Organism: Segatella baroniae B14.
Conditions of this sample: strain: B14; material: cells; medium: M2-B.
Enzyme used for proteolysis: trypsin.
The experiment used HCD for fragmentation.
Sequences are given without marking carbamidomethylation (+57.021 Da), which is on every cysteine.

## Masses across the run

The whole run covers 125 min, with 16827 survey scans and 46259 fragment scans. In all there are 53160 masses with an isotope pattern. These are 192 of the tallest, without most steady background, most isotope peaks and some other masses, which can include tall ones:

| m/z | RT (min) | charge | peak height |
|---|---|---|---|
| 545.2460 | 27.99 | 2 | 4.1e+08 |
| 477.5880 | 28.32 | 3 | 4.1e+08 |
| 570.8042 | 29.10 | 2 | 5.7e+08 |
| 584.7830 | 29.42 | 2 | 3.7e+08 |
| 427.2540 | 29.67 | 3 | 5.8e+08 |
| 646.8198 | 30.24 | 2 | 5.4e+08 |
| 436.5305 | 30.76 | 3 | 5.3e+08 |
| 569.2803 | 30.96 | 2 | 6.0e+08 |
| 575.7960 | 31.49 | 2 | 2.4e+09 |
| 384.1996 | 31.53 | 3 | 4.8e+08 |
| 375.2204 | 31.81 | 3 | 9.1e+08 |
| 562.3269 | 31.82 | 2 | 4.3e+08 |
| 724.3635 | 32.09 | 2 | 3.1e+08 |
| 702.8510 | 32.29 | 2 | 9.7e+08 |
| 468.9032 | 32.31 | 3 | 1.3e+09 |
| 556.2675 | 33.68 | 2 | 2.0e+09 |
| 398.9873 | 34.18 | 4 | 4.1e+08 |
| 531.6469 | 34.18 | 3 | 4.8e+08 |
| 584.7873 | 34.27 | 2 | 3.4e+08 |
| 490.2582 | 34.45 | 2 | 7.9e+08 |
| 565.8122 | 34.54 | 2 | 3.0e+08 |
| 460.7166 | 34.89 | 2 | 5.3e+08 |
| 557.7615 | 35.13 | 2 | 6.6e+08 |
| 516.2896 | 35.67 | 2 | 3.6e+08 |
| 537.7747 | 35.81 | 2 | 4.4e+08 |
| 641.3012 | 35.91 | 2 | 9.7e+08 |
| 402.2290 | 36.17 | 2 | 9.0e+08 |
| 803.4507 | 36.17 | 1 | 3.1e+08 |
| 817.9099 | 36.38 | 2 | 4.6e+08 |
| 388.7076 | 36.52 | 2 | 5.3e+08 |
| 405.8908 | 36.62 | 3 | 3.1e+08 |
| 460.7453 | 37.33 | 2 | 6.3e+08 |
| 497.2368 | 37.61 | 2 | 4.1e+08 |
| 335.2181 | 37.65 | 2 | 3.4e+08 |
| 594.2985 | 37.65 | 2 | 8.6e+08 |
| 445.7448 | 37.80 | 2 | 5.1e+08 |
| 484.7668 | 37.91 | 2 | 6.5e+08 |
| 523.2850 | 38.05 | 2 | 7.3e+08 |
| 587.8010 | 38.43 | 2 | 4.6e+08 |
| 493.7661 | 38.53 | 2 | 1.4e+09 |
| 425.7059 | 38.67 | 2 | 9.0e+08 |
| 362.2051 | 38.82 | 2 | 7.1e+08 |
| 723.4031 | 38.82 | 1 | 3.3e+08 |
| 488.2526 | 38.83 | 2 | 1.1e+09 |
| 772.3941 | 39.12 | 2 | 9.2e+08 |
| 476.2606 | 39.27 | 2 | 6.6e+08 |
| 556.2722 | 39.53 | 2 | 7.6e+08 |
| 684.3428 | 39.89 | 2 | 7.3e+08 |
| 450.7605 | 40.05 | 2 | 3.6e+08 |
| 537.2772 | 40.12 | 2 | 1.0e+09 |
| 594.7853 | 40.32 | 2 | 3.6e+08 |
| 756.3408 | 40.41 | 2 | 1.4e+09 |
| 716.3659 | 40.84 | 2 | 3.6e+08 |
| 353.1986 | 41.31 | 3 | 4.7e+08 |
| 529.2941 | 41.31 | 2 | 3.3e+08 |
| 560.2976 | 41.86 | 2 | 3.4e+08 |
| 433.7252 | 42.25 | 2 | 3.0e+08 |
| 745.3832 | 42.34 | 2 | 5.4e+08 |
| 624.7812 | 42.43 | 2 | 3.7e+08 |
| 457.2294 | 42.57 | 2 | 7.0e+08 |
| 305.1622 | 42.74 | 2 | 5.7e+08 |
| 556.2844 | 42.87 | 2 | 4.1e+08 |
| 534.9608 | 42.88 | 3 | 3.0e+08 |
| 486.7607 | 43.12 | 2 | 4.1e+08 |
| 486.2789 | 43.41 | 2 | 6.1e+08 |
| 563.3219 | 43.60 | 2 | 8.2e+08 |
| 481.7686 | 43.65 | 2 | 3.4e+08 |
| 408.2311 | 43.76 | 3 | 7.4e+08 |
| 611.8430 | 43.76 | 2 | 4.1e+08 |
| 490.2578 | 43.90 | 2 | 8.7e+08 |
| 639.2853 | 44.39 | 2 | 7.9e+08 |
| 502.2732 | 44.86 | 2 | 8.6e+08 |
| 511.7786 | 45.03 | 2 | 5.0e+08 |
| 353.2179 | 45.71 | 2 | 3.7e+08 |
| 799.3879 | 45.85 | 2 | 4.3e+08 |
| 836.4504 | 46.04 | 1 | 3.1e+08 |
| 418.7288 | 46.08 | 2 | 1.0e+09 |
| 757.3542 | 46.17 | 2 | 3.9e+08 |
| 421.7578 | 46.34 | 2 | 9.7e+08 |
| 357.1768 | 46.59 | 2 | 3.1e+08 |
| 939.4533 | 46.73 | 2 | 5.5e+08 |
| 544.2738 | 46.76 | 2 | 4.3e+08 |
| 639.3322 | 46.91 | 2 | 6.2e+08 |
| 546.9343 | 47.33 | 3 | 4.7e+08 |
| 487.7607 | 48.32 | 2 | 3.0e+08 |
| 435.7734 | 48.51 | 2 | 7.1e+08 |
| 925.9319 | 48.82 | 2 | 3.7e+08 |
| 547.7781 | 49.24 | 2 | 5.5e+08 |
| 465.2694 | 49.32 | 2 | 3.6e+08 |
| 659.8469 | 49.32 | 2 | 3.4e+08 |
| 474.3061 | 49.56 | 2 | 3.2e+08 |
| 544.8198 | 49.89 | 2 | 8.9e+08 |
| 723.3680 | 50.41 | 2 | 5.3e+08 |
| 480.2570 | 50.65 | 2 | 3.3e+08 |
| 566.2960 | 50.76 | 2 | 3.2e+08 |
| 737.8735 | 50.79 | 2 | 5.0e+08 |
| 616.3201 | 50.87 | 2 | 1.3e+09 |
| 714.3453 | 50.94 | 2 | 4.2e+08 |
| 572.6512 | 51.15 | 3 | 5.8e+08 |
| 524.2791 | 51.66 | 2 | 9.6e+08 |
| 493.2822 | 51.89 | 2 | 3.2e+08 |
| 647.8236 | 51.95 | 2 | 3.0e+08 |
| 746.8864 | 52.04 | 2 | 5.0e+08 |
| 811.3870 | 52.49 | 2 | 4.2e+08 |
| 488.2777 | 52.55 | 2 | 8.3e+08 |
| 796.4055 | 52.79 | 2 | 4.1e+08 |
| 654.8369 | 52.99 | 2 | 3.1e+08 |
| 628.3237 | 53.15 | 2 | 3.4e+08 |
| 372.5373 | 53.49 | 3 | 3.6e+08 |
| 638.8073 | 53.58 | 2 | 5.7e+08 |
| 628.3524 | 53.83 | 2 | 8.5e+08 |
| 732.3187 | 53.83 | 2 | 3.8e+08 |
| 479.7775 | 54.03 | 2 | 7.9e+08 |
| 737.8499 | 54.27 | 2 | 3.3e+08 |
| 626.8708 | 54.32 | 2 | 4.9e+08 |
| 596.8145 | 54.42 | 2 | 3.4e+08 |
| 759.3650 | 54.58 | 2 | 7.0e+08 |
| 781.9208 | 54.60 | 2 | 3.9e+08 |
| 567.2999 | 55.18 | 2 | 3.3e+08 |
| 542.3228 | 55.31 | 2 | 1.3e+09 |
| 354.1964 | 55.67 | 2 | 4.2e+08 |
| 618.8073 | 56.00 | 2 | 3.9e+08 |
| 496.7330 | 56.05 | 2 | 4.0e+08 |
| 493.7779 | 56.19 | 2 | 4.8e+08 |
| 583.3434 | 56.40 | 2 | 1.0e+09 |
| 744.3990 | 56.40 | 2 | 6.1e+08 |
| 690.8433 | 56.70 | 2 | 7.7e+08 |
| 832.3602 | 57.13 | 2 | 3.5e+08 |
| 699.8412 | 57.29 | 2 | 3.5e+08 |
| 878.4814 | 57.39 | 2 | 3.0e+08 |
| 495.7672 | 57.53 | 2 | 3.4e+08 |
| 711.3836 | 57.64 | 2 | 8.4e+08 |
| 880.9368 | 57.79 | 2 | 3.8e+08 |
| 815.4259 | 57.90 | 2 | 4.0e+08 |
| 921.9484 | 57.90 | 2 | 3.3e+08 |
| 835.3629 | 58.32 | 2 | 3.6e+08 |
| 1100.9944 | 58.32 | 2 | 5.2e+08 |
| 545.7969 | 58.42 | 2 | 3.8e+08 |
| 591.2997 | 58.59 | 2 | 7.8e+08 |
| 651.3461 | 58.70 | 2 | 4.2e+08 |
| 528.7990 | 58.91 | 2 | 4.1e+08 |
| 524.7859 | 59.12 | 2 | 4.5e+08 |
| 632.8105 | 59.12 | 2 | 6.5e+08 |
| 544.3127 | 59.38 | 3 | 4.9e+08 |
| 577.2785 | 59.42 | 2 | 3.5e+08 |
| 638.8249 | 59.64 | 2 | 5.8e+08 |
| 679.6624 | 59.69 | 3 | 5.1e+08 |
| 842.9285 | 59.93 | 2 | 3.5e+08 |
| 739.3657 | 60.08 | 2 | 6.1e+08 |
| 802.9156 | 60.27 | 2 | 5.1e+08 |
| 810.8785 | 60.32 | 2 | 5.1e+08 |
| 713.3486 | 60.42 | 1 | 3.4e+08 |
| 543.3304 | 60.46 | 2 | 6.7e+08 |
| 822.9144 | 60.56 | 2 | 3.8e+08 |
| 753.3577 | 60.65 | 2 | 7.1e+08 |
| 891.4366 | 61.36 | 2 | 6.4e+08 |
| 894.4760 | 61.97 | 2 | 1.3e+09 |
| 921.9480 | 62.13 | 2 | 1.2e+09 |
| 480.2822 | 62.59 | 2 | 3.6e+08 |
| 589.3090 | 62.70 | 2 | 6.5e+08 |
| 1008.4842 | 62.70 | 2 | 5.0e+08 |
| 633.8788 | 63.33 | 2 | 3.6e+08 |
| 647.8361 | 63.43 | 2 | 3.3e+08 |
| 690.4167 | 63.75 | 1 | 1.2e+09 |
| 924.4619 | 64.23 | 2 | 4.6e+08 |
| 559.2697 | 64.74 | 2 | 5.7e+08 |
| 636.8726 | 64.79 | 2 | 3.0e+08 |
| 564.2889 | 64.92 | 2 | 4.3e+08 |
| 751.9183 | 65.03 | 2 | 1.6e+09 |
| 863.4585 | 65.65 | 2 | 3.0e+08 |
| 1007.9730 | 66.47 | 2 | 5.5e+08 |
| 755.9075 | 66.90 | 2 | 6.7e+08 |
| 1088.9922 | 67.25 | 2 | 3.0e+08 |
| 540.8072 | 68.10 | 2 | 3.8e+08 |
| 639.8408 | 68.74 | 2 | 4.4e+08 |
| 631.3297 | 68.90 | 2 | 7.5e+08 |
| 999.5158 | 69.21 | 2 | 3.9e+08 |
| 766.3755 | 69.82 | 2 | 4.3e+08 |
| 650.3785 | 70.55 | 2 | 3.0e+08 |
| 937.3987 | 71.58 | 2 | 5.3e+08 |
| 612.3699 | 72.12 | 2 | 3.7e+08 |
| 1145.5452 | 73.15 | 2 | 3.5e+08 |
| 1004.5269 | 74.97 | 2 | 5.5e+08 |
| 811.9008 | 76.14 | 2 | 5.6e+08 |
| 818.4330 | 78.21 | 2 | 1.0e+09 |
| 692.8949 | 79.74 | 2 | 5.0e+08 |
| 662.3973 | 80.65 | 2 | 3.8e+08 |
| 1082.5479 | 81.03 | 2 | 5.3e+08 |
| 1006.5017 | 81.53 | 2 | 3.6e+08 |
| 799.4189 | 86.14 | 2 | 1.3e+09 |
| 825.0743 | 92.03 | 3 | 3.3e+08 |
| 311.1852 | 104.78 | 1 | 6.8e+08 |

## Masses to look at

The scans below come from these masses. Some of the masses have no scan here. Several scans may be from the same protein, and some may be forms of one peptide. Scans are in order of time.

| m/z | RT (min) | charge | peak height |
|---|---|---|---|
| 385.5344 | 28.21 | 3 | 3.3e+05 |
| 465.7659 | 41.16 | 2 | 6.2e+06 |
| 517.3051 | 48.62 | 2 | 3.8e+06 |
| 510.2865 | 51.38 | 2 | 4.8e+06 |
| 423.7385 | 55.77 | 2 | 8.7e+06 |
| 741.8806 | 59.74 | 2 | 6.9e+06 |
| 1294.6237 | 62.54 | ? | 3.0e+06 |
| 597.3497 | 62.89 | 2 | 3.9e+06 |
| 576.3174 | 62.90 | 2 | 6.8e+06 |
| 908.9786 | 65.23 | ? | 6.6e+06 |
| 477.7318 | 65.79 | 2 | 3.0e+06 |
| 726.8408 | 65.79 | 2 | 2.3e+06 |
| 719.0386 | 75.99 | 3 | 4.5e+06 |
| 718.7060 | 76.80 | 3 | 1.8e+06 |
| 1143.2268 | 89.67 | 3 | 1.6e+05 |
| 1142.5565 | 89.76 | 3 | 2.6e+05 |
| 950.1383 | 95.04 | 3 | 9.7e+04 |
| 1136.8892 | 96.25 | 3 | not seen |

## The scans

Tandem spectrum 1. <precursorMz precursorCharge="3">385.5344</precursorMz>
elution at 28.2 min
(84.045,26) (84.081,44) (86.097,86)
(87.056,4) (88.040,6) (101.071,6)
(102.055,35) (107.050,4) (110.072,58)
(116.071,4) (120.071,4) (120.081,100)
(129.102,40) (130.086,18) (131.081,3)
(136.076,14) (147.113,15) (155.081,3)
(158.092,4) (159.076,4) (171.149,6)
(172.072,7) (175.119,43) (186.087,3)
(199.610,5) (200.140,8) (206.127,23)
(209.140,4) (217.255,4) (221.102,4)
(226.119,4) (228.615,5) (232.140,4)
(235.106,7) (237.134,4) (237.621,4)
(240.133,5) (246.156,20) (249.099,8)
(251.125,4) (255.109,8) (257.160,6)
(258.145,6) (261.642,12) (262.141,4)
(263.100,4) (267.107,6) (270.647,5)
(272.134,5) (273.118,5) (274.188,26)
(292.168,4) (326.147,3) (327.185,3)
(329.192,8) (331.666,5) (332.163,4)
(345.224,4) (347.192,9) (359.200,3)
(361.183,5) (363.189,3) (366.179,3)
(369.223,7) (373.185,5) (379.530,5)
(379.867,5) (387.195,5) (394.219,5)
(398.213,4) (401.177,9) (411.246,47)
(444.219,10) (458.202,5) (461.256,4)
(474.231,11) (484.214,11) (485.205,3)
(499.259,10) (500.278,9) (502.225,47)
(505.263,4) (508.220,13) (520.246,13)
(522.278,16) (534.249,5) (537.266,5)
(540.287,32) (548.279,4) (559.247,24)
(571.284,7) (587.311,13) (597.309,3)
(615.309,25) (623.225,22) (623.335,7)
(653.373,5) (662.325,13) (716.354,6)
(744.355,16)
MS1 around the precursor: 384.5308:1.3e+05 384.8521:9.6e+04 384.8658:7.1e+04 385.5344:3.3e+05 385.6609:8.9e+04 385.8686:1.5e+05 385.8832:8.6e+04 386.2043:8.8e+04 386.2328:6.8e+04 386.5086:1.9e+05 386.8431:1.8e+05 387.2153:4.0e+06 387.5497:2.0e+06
ID: DRETLEHVR (99%)
What each peak is: 84.045 immonium E-H2O | 86.097 immonium L/I | 88.040 a1 | 102.055 immonium E | 110.072 immonium H | 158.092 y1-NH3 | 175.119 y1 | 206.127 y3²⁺ | 209.140 int. HV-CO | 237.134 int. HV | 249.099 int. EH-H2O | 255.109 b2-NH3 | 257.160 y2-NH3 | 261.642 y4-H2O²⁺ | 267.107 int. EH | 270.647 y4²⁺ | 272.134 b2 | 274.188 y2 | 347.192 y8³⁺ | 366.179 int. EHV | 373.185 a3 | 379.530 prec-H2O³⁺ | 379.867 prec-H2O³⁺ iso1 | 387.195 int. RET | 394.219 y3-NH3 | 401.177 b3 | 411.246 y3 | 474.231 a4 | 484.214 b4-H2O | 485.205 b4-NH3 | 502.225 b4 | 522.278 y4-H2O | 540.287 y4 | 587.311 a5 | 615.309 b5 | 653.373 y5 | 716.354 a6 | 744.355 b6

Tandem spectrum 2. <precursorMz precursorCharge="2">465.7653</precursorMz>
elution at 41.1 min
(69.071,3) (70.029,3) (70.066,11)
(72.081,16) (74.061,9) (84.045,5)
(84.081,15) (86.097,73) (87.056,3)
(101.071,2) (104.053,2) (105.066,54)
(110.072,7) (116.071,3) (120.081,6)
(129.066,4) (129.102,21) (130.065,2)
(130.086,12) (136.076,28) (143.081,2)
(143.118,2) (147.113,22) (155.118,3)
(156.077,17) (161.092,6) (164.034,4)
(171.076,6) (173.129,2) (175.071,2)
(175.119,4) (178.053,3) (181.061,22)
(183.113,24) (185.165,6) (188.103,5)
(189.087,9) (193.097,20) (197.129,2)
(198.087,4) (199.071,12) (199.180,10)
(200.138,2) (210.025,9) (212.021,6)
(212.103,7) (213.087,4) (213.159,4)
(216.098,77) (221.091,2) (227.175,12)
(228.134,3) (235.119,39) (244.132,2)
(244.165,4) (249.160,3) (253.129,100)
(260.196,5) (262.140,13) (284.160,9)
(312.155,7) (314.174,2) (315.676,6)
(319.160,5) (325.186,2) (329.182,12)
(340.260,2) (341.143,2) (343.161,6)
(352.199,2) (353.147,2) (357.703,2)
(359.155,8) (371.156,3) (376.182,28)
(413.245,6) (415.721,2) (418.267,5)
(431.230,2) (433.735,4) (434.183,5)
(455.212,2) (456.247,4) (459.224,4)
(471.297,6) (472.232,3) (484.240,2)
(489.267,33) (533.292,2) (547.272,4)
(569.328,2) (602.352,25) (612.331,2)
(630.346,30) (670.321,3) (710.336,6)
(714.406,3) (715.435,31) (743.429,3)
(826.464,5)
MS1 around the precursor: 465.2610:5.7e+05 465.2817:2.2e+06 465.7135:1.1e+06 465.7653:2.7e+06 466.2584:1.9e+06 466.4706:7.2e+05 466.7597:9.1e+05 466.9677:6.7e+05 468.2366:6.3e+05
ID: SQLIINDK (99%)
What each peak is: 84.045 immonium Q-NH3 | 84.081 immonium K-NH3 | 86.097 immonium L/I | 87.056 immonium N | 101.071 immonium Q | 129.102 y1-H2O | 130.086 y1-NH3 | 147.113 y1 | 188.103 a2 | 198.087 b2-H2O | 199.071 b2-NH3 | 216.098 b2 | 244.132 y2-H2O | 262.140 y2 | 312.155 b3-NH3 | 329.182 b3 | 340.260 int. LII | 343.161 int. IND | 359.155 y3-NH3 | 376.182 y3 | 413.245 y7-H2O²⁺ | 456.247 int. IIND | 489.267 y4 | 602.352 y5 | 715.435 y6 | 826.464 y7-NH3

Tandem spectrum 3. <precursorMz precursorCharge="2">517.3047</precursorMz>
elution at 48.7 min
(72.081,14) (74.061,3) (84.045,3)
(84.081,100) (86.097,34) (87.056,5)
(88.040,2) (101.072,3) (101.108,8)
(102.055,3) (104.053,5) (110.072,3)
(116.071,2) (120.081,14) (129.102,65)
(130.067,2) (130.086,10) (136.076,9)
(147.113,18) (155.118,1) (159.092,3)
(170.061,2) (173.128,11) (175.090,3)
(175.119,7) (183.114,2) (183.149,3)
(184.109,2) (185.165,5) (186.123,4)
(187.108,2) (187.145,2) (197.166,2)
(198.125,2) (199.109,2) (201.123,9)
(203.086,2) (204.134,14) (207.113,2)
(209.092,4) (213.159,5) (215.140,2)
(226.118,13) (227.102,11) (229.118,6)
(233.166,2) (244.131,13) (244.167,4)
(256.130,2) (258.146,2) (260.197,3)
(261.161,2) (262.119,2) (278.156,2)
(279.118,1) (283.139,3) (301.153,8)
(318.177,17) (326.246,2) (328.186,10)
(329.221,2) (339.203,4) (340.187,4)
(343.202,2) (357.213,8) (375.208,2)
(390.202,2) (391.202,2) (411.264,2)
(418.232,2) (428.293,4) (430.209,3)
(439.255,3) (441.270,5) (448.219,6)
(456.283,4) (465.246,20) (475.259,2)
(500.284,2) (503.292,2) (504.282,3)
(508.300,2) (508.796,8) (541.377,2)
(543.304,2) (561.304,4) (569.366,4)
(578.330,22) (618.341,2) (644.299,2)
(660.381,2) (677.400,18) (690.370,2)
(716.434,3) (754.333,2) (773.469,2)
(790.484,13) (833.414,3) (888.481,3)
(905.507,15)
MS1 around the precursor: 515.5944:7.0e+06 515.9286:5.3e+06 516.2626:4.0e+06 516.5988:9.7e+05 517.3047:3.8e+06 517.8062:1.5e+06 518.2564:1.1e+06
ID: KDIVLFNGK (99%)
What each peak is: 72.081 immonium V | 84.081 immonium K-NH3 | 86.097 immonium L/I | 87.056 immonium N | 88.040 immonium D | 101.108 a1 | 120.081 immonium F | 129.102 y1-H2O | 130.086 y1-NH3 | 147.113 y1 | 185.165 int. IV-CO | 186.123 y2-H2O | 187.108 y2-NH3 | 201.123 int. DI-CO | 204.134 y2 | 213.159 int. IV | 226.118 b2-H2O | 227.102 b2-NH3 | 229.118 int. DI | 233.166 int. LF-CO | 244.131 b2 | 261.161 int. LF | 262.119 int. FN | 301.153 y3-NH3 | 318.177 y3 | 326.246 int. IVL | 328.186 int. DIV | 329.221 a3 | 339.203 y6²⁺ | 340.187 b3-NH3 | 357.213 b3 | 439.255 b4-NH3 | 441.270 int. DIVL | 448.219 y4-NH3 | 456.283 b4 | 465.246 y4 | 508.300 prec-H2O²⁺ | 508.796 prec-NH3²⁺ | 561.304 y5-NH3 | 569.366 b5 | 578.330 y5 | 677.400 y6 | 716.434 b6 | 790.484 y7 | 888.481 y8-NH3 | 905.507 y8

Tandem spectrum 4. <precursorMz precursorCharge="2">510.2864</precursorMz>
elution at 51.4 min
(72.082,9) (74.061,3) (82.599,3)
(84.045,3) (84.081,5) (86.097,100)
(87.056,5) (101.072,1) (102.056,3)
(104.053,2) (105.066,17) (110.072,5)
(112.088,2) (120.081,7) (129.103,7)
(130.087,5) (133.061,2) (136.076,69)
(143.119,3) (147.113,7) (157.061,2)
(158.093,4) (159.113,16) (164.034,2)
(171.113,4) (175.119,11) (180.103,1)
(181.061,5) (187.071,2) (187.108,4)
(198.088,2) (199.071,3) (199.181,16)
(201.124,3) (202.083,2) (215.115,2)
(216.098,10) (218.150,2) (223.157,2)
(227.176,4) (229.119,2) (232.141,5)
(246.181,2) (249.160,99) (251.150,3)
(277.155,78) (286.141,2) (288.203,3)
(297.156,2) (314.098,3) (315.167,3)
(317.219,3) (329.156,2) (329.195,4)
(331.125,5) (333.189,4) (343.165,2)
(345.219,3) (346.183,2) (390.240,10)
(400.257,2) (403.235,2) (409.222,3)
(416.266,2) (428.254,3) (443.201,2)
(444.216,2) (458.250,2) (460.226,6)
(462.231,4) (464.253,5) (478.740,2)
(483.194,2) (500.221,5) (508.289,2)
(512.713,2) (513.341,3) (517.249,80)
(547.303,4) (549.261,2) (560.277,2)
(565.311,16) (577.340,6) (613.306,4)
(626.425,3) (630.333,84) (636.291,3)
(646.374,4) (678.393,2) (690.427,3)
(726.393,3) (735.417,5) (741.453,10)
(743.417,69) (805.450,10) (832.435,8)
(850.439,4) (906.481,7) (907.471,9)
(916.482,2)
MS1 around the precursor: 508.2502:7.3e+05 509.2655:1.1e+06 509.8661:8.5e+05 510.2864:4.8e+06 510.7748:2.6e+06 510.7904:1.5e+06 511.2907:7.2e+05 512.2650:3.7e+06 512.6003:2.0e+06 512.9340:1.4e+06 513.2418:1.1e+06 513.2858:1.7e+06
ID: LYIIGNNGR (99%)
What each peak is: 86.097 immonium L/I | 87.056 immonium N | 112.088 immonium R-NH3 | 136.076 immonium Y | 158.093 y1-NH3 | 175.119 y1 | 199.181 int. II-CO | 215.115 y2-NH3 | 227.176 int. II | 232.141 y2 | 249.160 a2 | 277.155 b2 | 329.156 y3-NH3 | 346.183 y3 | 390.240 b3 | 443.201 y4-NH3 | 460.226 y4 | 500.221 y5-NH3 | 517.249 y5 | 613.306 y6-NH3 | 630.333 y6 | 726.393 y7-NH3 | 743.417 y7 | 906.481 y8
Likely interfering peptide: LGDGLGVAYR/2 at m/z 510.78, with 171.113 b2 | 286.141 b3 | 409.222 y3 | 508.289 y4 | 565.311 y5 | 678.393 y6 | 735.417 y7 | 850.439 y8 | 907.471 y9

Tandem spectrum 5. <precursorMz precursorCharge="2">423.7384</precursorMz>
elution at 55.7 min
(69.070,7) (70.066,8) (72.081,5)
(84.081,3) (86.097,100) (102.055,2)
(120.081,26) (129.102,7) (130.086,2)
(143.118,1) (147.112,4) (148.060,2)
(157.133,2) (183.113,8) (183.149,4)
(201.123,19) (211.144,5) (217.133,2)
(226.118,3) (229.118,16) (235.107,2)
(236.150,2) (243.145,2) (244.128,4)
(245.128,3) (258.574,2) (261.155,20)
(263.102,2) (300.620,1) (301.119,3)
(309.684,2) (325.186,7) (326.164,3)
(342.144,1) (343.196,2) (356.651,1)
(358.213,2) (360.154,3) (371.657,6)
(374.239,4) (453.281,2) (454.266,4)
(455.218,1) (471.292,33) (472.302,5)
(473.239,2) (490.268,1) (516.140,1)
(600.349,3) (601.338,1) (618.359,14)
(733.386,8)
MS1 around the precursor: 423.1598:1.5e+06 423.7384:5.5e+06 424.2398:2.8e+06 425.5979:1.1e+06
ID: IDFPLNK (99%)
What each peak is: 70.066 immonium P | 84.081 immonium K-NH3 | 86.097 immonium L/I | 120.081 immonium F | 129.102 y1-H2O | 130.086 y1-NH3 | 147.112 y1 | 183.149 int. PL-CO | 201.123 a2 | 211.144 int. PL | 217.133 int. FP-CO | 229.118 b2 | 235.107 int. DF-CO | 236.150 y4²⁺ | 243.145 y2-H2O | 244.128 y2-NH3 | 245.128 int. FP | 261.155 y2 | 263.102 int. DF | 309.684 y5²⁺ | 325.186 int. PLN | 358.213 int. FPL | 360.154 int. DFP | 374.239 y3 | 453.281 y4-H2O | 454.266 y4-NH3 | 471.292 y4 | 473.239 b4 | 601.338 y5-NH3 | 618.359 y5 | 733.386 y6

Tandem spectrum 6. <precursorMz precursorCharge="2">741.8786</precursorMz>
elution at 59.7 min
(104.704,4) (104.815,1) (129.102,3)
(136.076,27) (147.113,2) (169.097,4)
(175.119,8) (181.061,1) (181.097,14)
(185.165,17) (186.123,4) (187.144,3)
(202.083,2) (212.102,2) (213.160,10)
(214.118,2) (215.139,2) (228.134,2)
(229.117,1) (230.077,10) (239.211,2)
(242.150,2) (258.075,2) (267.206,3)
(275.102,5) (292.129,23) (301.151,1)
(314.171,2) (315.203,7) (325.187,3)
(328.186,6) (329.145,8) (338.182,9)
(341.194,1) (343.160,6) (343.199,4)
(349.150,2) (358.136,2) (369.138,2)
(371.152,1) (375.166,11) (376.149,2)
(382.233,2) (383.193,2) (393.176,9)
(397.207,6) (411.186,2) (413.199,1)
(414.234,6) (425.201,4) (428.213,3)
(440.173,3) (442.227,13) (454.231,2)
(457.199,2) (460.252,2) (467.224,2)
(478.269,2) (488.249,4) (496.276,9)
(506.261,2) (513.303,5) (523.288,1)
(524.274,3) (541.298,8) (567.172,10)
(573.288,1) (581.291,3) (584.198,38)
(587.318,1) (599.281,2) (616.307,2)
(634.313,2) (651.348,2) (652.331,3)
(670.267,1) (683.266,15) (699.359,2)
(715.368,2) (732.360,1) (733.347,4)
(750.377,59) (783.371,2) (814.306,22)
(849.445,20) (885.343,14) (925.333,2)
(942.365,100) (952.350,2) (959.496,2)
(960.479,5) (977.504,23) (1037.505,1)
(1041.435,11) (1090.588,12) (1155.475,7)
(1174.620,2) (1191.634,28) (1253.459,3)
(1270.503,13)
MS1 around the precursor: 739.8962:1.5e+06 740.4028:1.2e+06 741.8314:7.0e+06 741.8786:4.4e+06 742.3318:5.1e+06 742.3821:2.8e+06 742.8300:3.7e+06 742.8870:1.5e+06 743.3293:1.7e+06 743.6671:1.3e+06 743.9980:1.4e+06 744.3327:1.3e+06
ID: YQTLQVPSVEYR (99%)
What each peak is: 136.076 immonium Y | 175.119 y1 | 275.102 b2-NH3 | 292.129 b2 | 325.187 int. QVP | 338.182 y2 | 343.199 int. QTL | 375.166 b3-H2O | 376.149 b3-NH3 | 393.176 b3 | 413.199 int. PSVE | 467.224 y3 | 478.269 a4 | 488.249 b4-H2O | 506.261 b4 | 587.318 y10-H2O²⁺ | 616.307 b5-H2O | 634.313 b5 | 651.348 y11-H2O²⁺ | 732.360 y6-H2O | 733.347 y6-NH3 | 750.377 y6 | 849.445 y7 | 959.496 y8-H2O | 960.479 y8-NH3 | 977.504 y8 | 1090.588 y9 | 1191.634 y10

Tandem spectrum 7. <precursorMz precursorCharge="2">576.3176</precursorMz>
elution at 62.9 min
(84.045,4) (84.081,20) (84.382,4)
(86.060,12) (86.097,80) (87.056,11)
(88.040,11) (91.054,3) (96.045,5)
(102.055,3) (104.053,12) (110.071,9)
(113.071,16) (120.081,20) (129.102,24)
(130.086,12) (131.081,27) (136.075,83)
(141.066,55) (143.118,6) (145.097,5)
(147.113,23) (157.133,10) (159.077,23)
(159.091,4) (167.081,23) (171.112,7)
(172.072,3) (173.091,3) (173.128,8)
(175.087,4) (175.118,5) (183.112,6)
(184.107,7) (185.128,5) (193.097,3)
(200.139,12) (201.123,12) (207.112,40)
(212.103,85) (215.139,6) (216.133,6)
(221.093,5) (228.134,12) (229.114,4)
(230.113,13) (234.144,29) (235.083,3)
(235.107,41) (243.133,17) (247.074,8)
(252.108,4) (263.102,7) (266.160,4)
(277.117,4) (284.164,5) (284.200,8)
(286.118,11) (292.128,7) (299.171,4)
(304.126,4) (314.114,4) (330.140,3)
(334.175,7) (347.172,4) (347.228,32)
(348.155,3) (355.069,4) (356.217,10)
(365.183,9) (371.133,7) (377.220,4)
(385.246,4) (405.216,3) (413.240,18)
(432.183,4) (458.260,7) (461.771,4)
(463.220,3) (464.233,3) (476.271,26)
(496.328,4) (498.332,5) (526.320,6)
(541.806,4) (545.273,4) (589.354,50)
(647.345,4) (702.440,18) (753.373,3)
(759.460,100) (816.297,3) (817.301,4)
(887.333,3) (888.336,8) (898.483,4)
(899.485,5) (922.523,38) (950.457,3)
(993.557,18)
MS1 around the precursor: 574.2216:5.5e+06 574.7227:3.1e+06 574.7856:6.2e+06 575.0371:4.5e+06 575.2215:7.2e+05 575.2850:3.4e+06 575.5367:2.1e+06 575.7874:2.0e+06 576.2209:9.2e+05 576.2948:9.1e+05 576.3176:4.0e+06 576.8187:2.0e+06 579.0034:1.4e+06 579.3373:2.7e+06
ID: GTAYGILELSK (99%)
What each peak is: 84.045 immonium E-H2O | 84.081 immonium K-NH3 | 86.097 immonium L/I | 102.055 immonium E | 129.102 y1-H2O | 130.086 y1-NH3 | 131.081 a2 | 136.075 immonium Y | 141.066 b2-H2O | 143.118 int. GI-CO | 145.097 int. TA-CO | 147.113 y1 | 159.077 b2 | 171.112 int. GI | 173.091 int. TA | 173.128 int. LS-CO | 183.112 int. LS-H2O | 193.097 int. YG-CO | 201.123 int. LS | 207.112 int. AY-CO | 212.103 b3-H2O | 215.139 int. LE-CO | 216.133 y2-H2O | 221.093 int. YG | 230.113 b3 | 234.144 y2 | 235.107 int. AY | 243.133 int. LE | 292.128 int. AYG | 334.175 int. YGI | 347.228 y3 | 356.217 int. ILE | 413.240 int. GILE | 432.183 b5-H2O | 458.260 y4-H2O | 476.271 y4 | 545.273 b6-H2O | 589.354 y5 | 702.440 y6 | 759.460 y7 | 922.523 y8 | 993.557 y9

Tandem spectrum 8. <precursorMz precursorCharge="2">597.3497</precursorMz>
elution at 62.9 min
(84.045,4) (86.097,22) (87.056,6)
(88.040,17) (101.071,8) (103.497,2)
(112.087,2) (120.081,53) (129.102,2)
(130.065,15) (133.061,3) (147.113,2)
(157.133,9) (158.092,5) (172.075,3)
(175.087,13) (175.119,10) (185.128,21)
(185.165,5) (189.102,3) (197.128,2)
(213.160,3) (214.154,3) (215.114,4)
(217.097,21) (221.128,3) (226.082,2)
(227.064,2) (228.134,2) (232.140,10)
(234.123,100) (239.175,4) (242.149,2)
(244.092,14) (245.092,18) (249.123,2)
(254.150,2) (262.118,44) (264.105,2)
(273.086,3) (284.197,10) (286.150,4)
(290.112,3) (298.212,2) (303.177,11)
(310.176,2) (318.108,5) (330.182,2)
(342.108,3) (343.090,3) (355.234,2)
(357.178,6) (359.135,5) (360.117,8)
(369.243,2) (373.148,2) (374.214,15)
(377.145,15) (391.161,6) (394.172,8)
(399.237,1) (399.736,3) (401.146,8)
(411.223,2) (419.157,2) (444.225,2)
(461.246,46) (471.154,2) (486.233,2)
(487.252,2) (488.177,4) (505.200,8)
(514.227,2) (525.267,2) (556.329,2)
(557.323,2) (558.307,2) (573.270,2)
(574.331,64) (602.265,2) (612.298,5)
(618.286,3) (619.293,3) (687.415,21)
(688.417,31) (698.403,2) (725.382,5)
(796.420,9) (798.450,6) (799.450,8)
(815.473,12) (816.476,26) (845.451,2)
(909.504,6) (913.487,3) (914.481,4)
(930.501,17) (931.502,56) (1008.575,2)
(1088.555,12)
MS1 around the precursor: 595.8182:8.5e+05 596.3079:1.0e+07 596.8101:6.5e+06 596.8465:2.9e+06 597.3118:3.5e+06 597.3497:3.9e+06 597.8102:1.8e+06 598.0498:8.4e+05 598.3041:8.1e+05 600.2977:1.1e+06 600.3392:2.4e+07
ID: no confident match
Several fragments fit a peptide of similar m/z: NFDQILSAAGR/2 at m/z 596.31, with 175.119 y1 | 232.140 y2 | 262.118 b2 | 303.177 y3 | 374.214 y4 | 377.145 b3 | 461.246 y5 | 505.200 b4 | 574.331 y6 | 618.286 b5 | 687.415 y7 | 815.473 y8 | 930.501 y9

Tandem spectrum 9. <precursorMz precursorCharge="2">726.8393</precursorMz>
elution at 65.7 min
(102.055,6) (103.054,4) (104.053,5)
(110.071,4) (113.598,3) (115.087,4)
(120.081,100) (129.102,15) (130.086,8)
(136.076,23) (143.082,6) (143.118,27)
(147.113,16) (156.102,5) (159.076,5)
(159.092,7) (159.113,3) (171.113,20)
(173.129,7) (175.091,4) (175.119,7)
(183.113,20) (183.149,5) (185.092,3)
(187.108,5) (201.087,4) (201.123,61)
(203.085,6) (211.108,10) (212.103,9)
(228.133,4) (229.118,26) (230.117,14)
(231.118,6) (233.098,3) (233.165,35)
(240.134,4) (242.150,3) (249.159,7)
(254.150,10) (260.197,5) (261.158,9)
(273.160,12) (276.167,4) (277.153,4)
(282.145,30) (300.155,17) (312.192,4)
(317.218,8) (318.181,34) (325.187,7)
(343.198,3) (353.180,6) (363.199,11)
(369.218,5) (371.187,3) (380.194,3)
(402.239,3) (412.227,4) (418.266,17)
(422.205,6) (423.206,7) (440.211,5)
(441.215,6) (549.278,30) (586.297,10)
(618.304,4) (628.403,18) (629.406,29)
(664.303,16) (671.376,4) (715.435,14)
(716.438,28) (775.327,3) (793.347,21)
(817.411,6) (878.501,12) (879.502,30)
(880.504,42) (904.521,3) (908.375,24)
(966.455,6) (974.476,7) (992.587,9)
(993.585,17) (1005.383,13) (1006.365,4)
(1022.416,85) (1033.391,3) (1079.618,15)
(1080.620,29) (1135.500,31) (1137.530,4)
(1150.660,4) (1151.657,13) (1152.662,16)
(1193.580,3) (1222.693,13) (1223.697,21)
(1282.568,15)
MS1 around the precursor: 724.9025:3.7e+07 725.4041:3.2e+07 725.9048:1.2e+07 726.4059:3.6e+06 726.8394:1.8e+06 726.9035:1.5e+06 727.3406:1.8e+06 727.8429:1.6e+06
ID: GIFINDEDWSTR (99%)
What each peak is: 102.055 immonium E | 120.081 immonium F | 143.118 a2 | 159.092 immonium W | 171.113 b2 | 175.119 y1 | 276.167 y2 | 318.181 b3 | 363.199 y3 | 549.278 y4 | 664.303 y5 | 793.347 y6 | 908.375 y7 | 1005.383 y8-NH3 | 1022.416 y8 | 1135.500 y9 | 1282.568 y10

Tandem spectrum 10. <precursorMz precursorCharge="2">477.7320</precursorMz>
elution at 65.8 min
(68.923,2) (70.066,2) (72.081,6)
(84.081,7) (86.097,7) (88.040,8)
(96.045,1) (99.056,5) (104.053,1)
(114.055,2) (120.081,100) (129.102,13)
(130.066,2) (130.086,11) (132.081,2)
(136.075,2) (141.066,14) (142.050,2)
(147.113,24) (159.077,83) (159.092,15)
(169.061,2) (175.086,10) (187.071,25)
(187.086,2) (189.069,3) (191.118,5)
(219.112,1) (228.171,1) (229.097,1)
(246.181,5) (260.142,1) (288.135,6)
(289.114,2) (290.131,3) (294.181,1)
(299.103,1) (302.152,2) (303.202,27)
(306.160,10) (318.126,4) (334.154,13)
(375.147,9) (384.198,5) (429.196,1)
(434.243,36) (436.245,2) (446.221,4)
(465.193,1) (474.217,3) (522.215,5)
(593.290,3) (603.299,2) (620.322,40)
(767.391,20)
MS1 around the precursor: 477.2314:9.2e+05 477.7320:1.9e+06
ID: DAFWMGVK isolated at M+1 (99%)
What each peak is: 72.081 immonium V | 84.081 immonium K-NH3 | 88.040 a1 | 104.053 immonium M | 120.081 immonium F | 129.102 y1-H2O | 130.086 y1-NH3 | 147.113 y1 | 159.077 a2 | 159.092 immonium W | 169.061 b2-H2O | 187.071 b2 | 189.069 int. MG | 191.118 int. AF-CO | 219.112 int. AF | 228.171 y2-H2O | 246.181 y2 | 288.135 int. MGV | 290.131 int. WM-CO | 302.152 y5-NH3²⁺ | 303.202 y3 | 306.160 int. FW-CO | 318.126 int. WM | 334.154 int. FW | 375.147 int. WMG | 384.198 y6²⁺ | 434.243 y4 | 465.193 int. FWM | 474.217 int. WMGV | 522.215 int. FWMG | 603.299 y5-NH3 | 620.322 y5 | 767.391 y6

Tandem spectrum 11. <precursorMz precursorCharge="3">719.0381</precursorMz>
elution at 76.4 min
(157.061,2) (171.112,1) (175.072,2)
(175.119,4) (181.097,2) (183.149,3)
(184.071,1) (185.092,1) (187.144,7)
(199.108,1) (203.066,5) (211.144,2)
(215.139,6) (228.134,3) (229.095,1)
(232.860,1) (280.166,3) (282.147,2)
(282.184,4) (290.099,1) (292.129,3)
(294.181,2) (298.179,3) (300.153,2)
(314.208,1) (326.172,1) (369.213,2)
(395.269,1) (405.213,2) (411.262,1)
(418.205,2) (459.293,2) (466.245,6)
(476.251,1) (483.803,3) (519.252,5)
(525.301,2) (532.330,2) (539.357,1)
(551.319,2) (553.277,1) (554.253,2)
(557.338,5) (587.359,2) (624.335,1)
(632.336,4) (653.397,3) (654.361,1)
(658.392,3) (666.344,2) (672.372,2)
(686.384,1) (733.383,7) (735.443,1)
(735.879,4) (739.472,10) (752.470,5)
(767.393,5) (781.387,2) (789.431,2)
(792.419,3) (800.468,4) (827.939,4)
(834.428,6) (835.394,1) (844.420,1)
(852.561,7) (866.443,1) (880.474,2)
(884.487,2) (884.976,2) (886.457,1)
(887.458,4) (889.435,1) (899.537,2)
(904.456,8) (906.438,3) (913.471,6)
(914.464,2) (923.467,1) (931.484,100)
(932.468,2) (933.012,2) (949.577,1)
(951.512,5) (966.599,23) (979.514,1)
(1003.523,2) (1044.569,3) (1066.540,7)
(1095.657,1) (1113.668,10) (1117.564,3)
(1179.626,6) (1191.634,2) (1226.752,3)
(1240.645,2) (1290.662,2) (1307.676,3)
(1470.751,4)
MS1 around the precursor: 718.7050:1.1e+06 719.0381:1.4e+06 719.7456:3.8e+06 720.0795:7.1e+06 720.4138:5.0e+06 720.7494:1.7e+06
ID: SDSPLAIYQLDALTDKEFK isolated at M+1 (99%)
What each peak is: 175.072 a2 | 203.066 b2 | 290.099 b3 | 294.181 y2 | 405.213 y3-H2O | 551.319 y4 | 666.344 y5 | 735.879 y12²⁺ | 767.393 y6 | 792.419 y13²⁺ | 827.939 y14²⁺ | 866.443 b16²⁺ | 880.474 y7 | 884.487 y15²⁺ | 933.012 y16²⁺ | 951.512 y8 | 1066.540 y9 | 1179.626 y10 | 1290.662 y11-NH3 | 1307.676 y11 | 1470.751 y12

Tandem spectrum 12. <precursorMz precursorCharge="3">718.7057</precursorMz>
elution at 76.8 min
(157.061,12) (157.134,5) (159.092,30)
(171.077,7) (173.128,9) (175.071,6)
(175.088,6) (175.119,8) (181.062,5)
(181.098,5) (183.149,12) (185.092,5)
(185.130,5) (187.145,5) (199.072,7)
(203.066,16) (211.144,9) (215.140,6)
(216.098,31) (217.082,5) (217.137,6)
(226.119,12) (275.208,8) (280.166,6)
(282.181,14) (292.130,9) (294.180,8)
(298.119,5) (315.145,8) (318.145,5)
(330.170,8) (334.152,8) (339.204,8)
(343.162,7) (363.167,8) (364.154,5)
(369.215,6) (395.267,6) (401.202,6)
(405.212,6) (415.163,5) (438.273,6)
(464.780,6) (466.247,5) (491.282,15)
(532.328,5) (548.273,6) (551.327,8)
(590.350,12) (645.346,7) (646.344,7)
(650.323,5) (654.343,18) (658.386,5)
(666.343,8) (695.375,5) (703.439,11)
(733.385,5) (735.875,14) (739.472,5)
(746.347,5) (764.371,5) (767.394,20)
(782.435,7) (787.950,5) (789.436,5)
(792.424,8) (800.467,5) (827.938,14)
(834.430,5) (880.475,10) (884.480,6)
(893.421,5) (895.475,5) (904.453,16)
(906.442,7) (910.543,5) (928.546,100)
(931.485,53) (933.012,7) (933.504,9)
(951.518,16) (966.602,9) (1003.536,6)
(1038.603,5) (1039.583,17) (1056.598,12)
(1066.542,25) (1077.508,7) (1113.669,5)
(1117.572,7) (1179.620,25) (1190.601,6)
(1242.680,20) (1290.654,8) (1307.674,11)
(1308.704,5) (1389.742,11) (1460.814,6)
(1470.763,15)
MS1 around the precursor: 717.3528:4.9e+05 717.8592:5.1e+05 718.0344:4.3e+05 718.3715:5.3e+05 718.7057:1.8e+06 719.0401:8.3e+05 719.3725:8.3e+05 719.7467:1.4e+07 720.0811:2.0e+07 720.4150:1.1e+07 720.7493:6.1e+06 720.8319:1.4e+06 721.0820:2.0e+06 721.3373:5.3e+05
ID: SDSPLAIYQLDALTDKEFK (99%)
What each peak is: 175.071 a2 | 203.066 b2 | 282.181 int. PLA | 294.180 y2 | 369.215 int. SPLA | 395.267 int. PLAI | 401.202 int. DALT | 405.212 y3-H2O | 551.327 y4 | 645.346 y11-H2O²⁺ | 654.343 y11²⁺ | 666.343 y5 | 735.875 y12²⁺ | 767.394 y6 | 792.424 y13²⁺ | 827.938 y14²⁺ | 880.475 y7 | 884.480 y15²⁺ | 933.012 y16²⁺ | 933.504 y8-H2O | 951.518 y8 | 1066.542 y9 | 1179.620 y10 | 1290.654 y11-NH3 | 1307.674 y11 | 1470.763 y12

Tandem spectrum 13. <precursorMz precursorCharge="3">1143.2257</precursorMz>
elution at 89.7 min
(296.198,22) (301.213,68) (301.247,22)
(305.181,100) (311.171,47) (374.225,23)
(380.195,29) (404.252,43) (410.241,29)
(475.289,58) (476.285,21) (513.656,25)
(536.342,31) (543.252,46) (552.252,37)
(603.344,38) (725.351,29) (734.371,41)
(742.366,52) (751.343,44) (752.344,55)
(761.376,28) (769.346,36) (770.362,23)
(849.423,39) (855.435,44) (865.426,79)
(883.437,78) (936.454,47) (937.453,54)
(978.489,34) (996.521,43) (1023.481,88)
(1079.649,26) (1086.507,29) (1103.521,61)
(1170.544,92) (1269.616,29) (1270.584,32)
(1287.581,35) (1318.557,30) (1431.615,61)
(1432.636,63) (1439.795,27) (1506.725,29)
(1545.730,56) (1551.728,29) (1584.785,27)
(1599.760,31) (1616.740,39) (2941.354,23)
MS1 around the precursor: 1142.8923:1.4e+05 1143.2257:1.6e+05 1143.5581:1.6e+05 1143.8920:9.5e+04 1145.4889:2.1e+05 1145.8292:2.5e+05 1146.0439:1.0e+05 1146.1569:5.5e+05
ID: NPVSYTVNNNPSPVVNIALNM[Oxidation]FSSDMQAVTGK isolated at M+3 (85%)
What each peak is: 296.198 int. PVV | 305.181 y3 | 311.171 b3 | 380.195 b4-H2O | 404.252 y4 | 410.241 int. PVVN | 475.289 y5 | 543.252 b5-H2O | 603.344 y6 | 761.376 b7 | 849.423 y8 | 936.454 y9 | 937.453 y9 iso1 | 1023.481 y10 | 1086.507 b10-NH3 | 1103.521 b10 | 1170.544 y11 | 1270.584 b12-NH3 | 1287.581 b12 | 1431.615 y13

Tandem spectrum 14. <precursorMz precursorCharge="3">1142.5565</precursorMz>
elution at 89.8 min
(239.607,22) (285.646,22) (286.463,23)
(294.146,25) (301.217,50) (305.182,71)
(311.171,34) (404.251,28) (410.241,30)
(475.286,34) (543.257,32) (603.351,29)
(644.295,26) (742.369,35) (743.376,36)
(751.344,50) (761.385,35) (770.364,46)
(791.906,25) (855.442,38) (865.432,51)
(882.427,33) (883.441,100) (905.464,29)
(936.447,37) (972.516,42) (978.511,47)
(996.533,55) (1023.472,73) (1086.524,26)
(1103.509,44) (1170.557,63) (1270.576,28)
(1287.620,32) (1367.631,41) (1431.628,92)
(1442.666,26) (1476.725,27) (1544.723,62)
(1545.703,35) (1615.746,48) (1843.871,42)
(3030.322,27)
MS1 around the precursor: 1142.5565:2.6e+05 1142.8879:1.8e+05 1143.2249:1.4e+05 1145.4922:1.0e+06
ID: NPVSYTVNNNPSPVVNIALNM[Oxidation]FSSDMQAVTGK isolated at M+1 (90%)
What each peak is: 294.146 b3-NH3 | 305.182 y3 | 311.171 b3 | 404.251 y4 | 410.241 int. PVVN | 475.286 y5 | 543.257 b5-H2O | 603.351 y6 | 644.295 b6-H2O | 743.376 b7-H2O | 761.385 b7 | 936.447 y9 | 1023.472 y10 | 1103.509 b10 | 1170.557 y11 | 1270.576 b12-NH3 | 1287.620 b12 | 1367.631 b13-NH3 | 1431.628 y13 | 1544.723 y14 | 1615.746 y15

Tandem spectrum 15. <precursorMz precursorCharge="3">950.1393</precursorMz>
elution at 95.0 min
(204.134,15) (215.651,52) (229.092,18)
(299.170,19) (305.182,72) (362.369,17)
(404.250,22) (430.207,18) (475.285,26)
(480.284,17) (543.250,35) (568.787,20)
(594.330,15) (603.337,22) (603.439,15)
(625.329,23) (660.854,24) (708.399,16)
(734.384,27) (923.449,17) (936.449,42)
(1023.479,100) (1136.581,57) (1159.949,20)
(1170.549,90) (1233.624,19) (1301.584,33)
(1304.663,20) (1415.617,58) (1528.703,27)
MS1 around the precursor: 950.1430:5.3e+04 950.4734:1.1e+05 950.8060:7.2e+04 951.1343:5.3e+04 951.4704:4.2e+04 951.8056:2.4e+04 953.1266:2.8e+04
ID: TVNNNPSPVVNIALNMFSSDMQAVTGK (99%)
What each peak is: 204.134 y2 | 229.092 int. NN | 299.170 int. NIA | 305.182 y3 | 404.250 y4 | 475.285 y5 | 480.284 int. PSPVV | 543.250 b5 | 603.337 y6 | 734.384 y7 | 923.449 b9 | 936.449 y9 | 1023.479 y10 | 1136.581 b11 | 1170.549 y11 | 1301.584 y12 | 1415.617 y13 | 1528.703 y14

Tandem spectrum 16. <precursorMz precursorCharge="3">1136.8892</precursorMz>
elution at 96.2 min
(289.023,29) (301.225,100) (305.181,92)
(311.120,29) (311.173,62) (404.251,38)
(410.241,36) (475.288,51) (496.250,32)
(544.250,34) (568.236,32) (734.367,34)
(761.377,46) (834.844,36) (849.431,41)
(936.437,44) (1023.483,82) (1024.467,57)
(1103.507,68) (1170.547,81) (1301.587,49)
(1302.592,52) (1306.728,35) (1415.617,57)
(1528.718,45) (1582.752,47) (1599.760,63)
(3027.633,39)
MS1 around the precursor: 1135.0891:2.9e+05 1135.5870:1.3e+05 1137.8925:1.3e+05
Compared with scan 15, this peptide measures about 560.25 Da heavier. Recurring here: that scan's y4, y5, y9, y10, y11, y12, y13 and y14. Shifted by that mass: scan 15's b5 to 1103.507 (b10 here).
ID: NPVSYTVNNNPSPVVNIALNMFSSDMQAVTGK (90%)
What each peak is: 305.181 y3 | 311.173 b3 | 404.251 y4 | 410.241 int. PVVN | 475.288 y5 | 544.250 b5-NH3 | 761.377 b7 | 936.437 y9 | 1023.483 y10 | 1103.507 b10 | 1170.547 y11 | 1301.587 y12 | 1302.592 y12 iso1 | 1415.617 y13 | 1528.718 y14 | 1582.752 y15-NH3 | 1599.760 y15

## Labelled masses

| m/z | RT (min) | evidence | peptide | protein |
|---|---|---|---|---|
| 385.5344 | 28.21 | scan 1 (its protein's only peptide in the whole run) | DRETLEHVR | FAD-dependent protein C-terminal domain-containing protein (D8DYS2) (rests on one peptide) |
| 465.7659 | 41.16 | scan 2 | SQLIINDK | Gylcosyl hydrolase 115 C-terminal domain-containing protein (D8DVJ8) |
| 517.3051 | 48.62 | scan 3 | KDIVLFNGK | Gylcosyl hydrolase 115 C-terminal domain-containing protein (D8DVJ8) |
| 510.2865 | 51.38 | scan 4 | LYIIGNNGR | Gylcosyl hydrolase 115 C-terminal domain-containing protein (D8DVJ8) |
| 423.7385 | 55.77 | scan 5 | IDFPLNK | Gylcosyl hydrolase 115 C-terminal domain-containing protein (D8DVJ8) |
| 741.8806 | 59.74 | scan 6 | YQTLQVPSVEYR | Gylcosyl hydrolase 115 C-terminal domain-containing protein (D8DVJ8) |
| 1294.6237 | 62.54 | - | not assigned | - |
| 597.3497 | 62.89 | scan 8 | not assigned | - |
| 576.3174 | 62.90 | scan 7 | GTAYGILELSK | Gylcosyl hydrolase 115 C-terminal domain-containing protein (D8DVJ8) |
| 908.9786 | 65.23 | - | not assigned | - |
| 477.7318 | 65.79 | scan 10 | DAFWMGVK isolated at M+1 | Gylcosyl hydrolase 115 C-terminal domain-containing protein (D8DVJ8) |
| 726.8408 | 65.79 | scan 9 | GIFINDEDWSTR | Gylcosyl hydrolase 115 C-terminal domain-containing protein (D8DVJ8) |
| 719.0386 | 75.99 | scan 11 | SDSPLAIYQLDALTDKEFK isolated at M+1 | Gylcosyl hydrolase 115 C-terminal domain-containing protein (D8DVJ8) |
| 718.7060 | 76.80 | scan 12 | SDSPLAIYQLDALTDKEFK | Gylcosyl hydrolase 115 C-terminal domain-containing protein (D8DVJ8) |
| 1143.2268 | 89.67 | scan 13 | NPVSYTVNNNPSPVVNIALNM[Oxidation]FSSDMQAVTGK isolated at M+3 | Gylcosyl hydrolase 115 C-terminal domain-containing protein (D8DVJ8) |
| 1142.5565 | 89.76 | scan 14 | NPVSYTVNNNPSPVVNIALNM[Oxidation]FSSDMQAVTGK isolated at M+1 | Gylcosyl hydrolase 115 C-terminal domain-containing protein (D8DVJ8) |
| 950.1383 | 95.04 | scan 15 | TVNNNPSPVVNIALNMFSSDMQAVTGK | Gylcosyl hydrolase 115 C-terminal domain-containing protein (D8DVJ8) |
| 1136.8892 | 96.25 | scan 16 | NPVSYTVNNNPSPVVNIALNMFSSDMQAVTGK | Gylcosyl hydrolase 115 C-terminal domain-containing protein (D8DVJ8) |

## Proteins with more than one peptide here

- Scans 2, 3, 4, 5, 6, 7, 9, 10, 11, 12, 13, 14, 15 and 16: 11 peptides of Gylcosyl hydrolase 115 C-terminal domain-containing protein (PBR_1604, D8DVJ8, Segatella baroniae). These scans cover residues 22-62, 68-86, 91-97, 103-110, 114-133 and 152-183 of its 835 residues.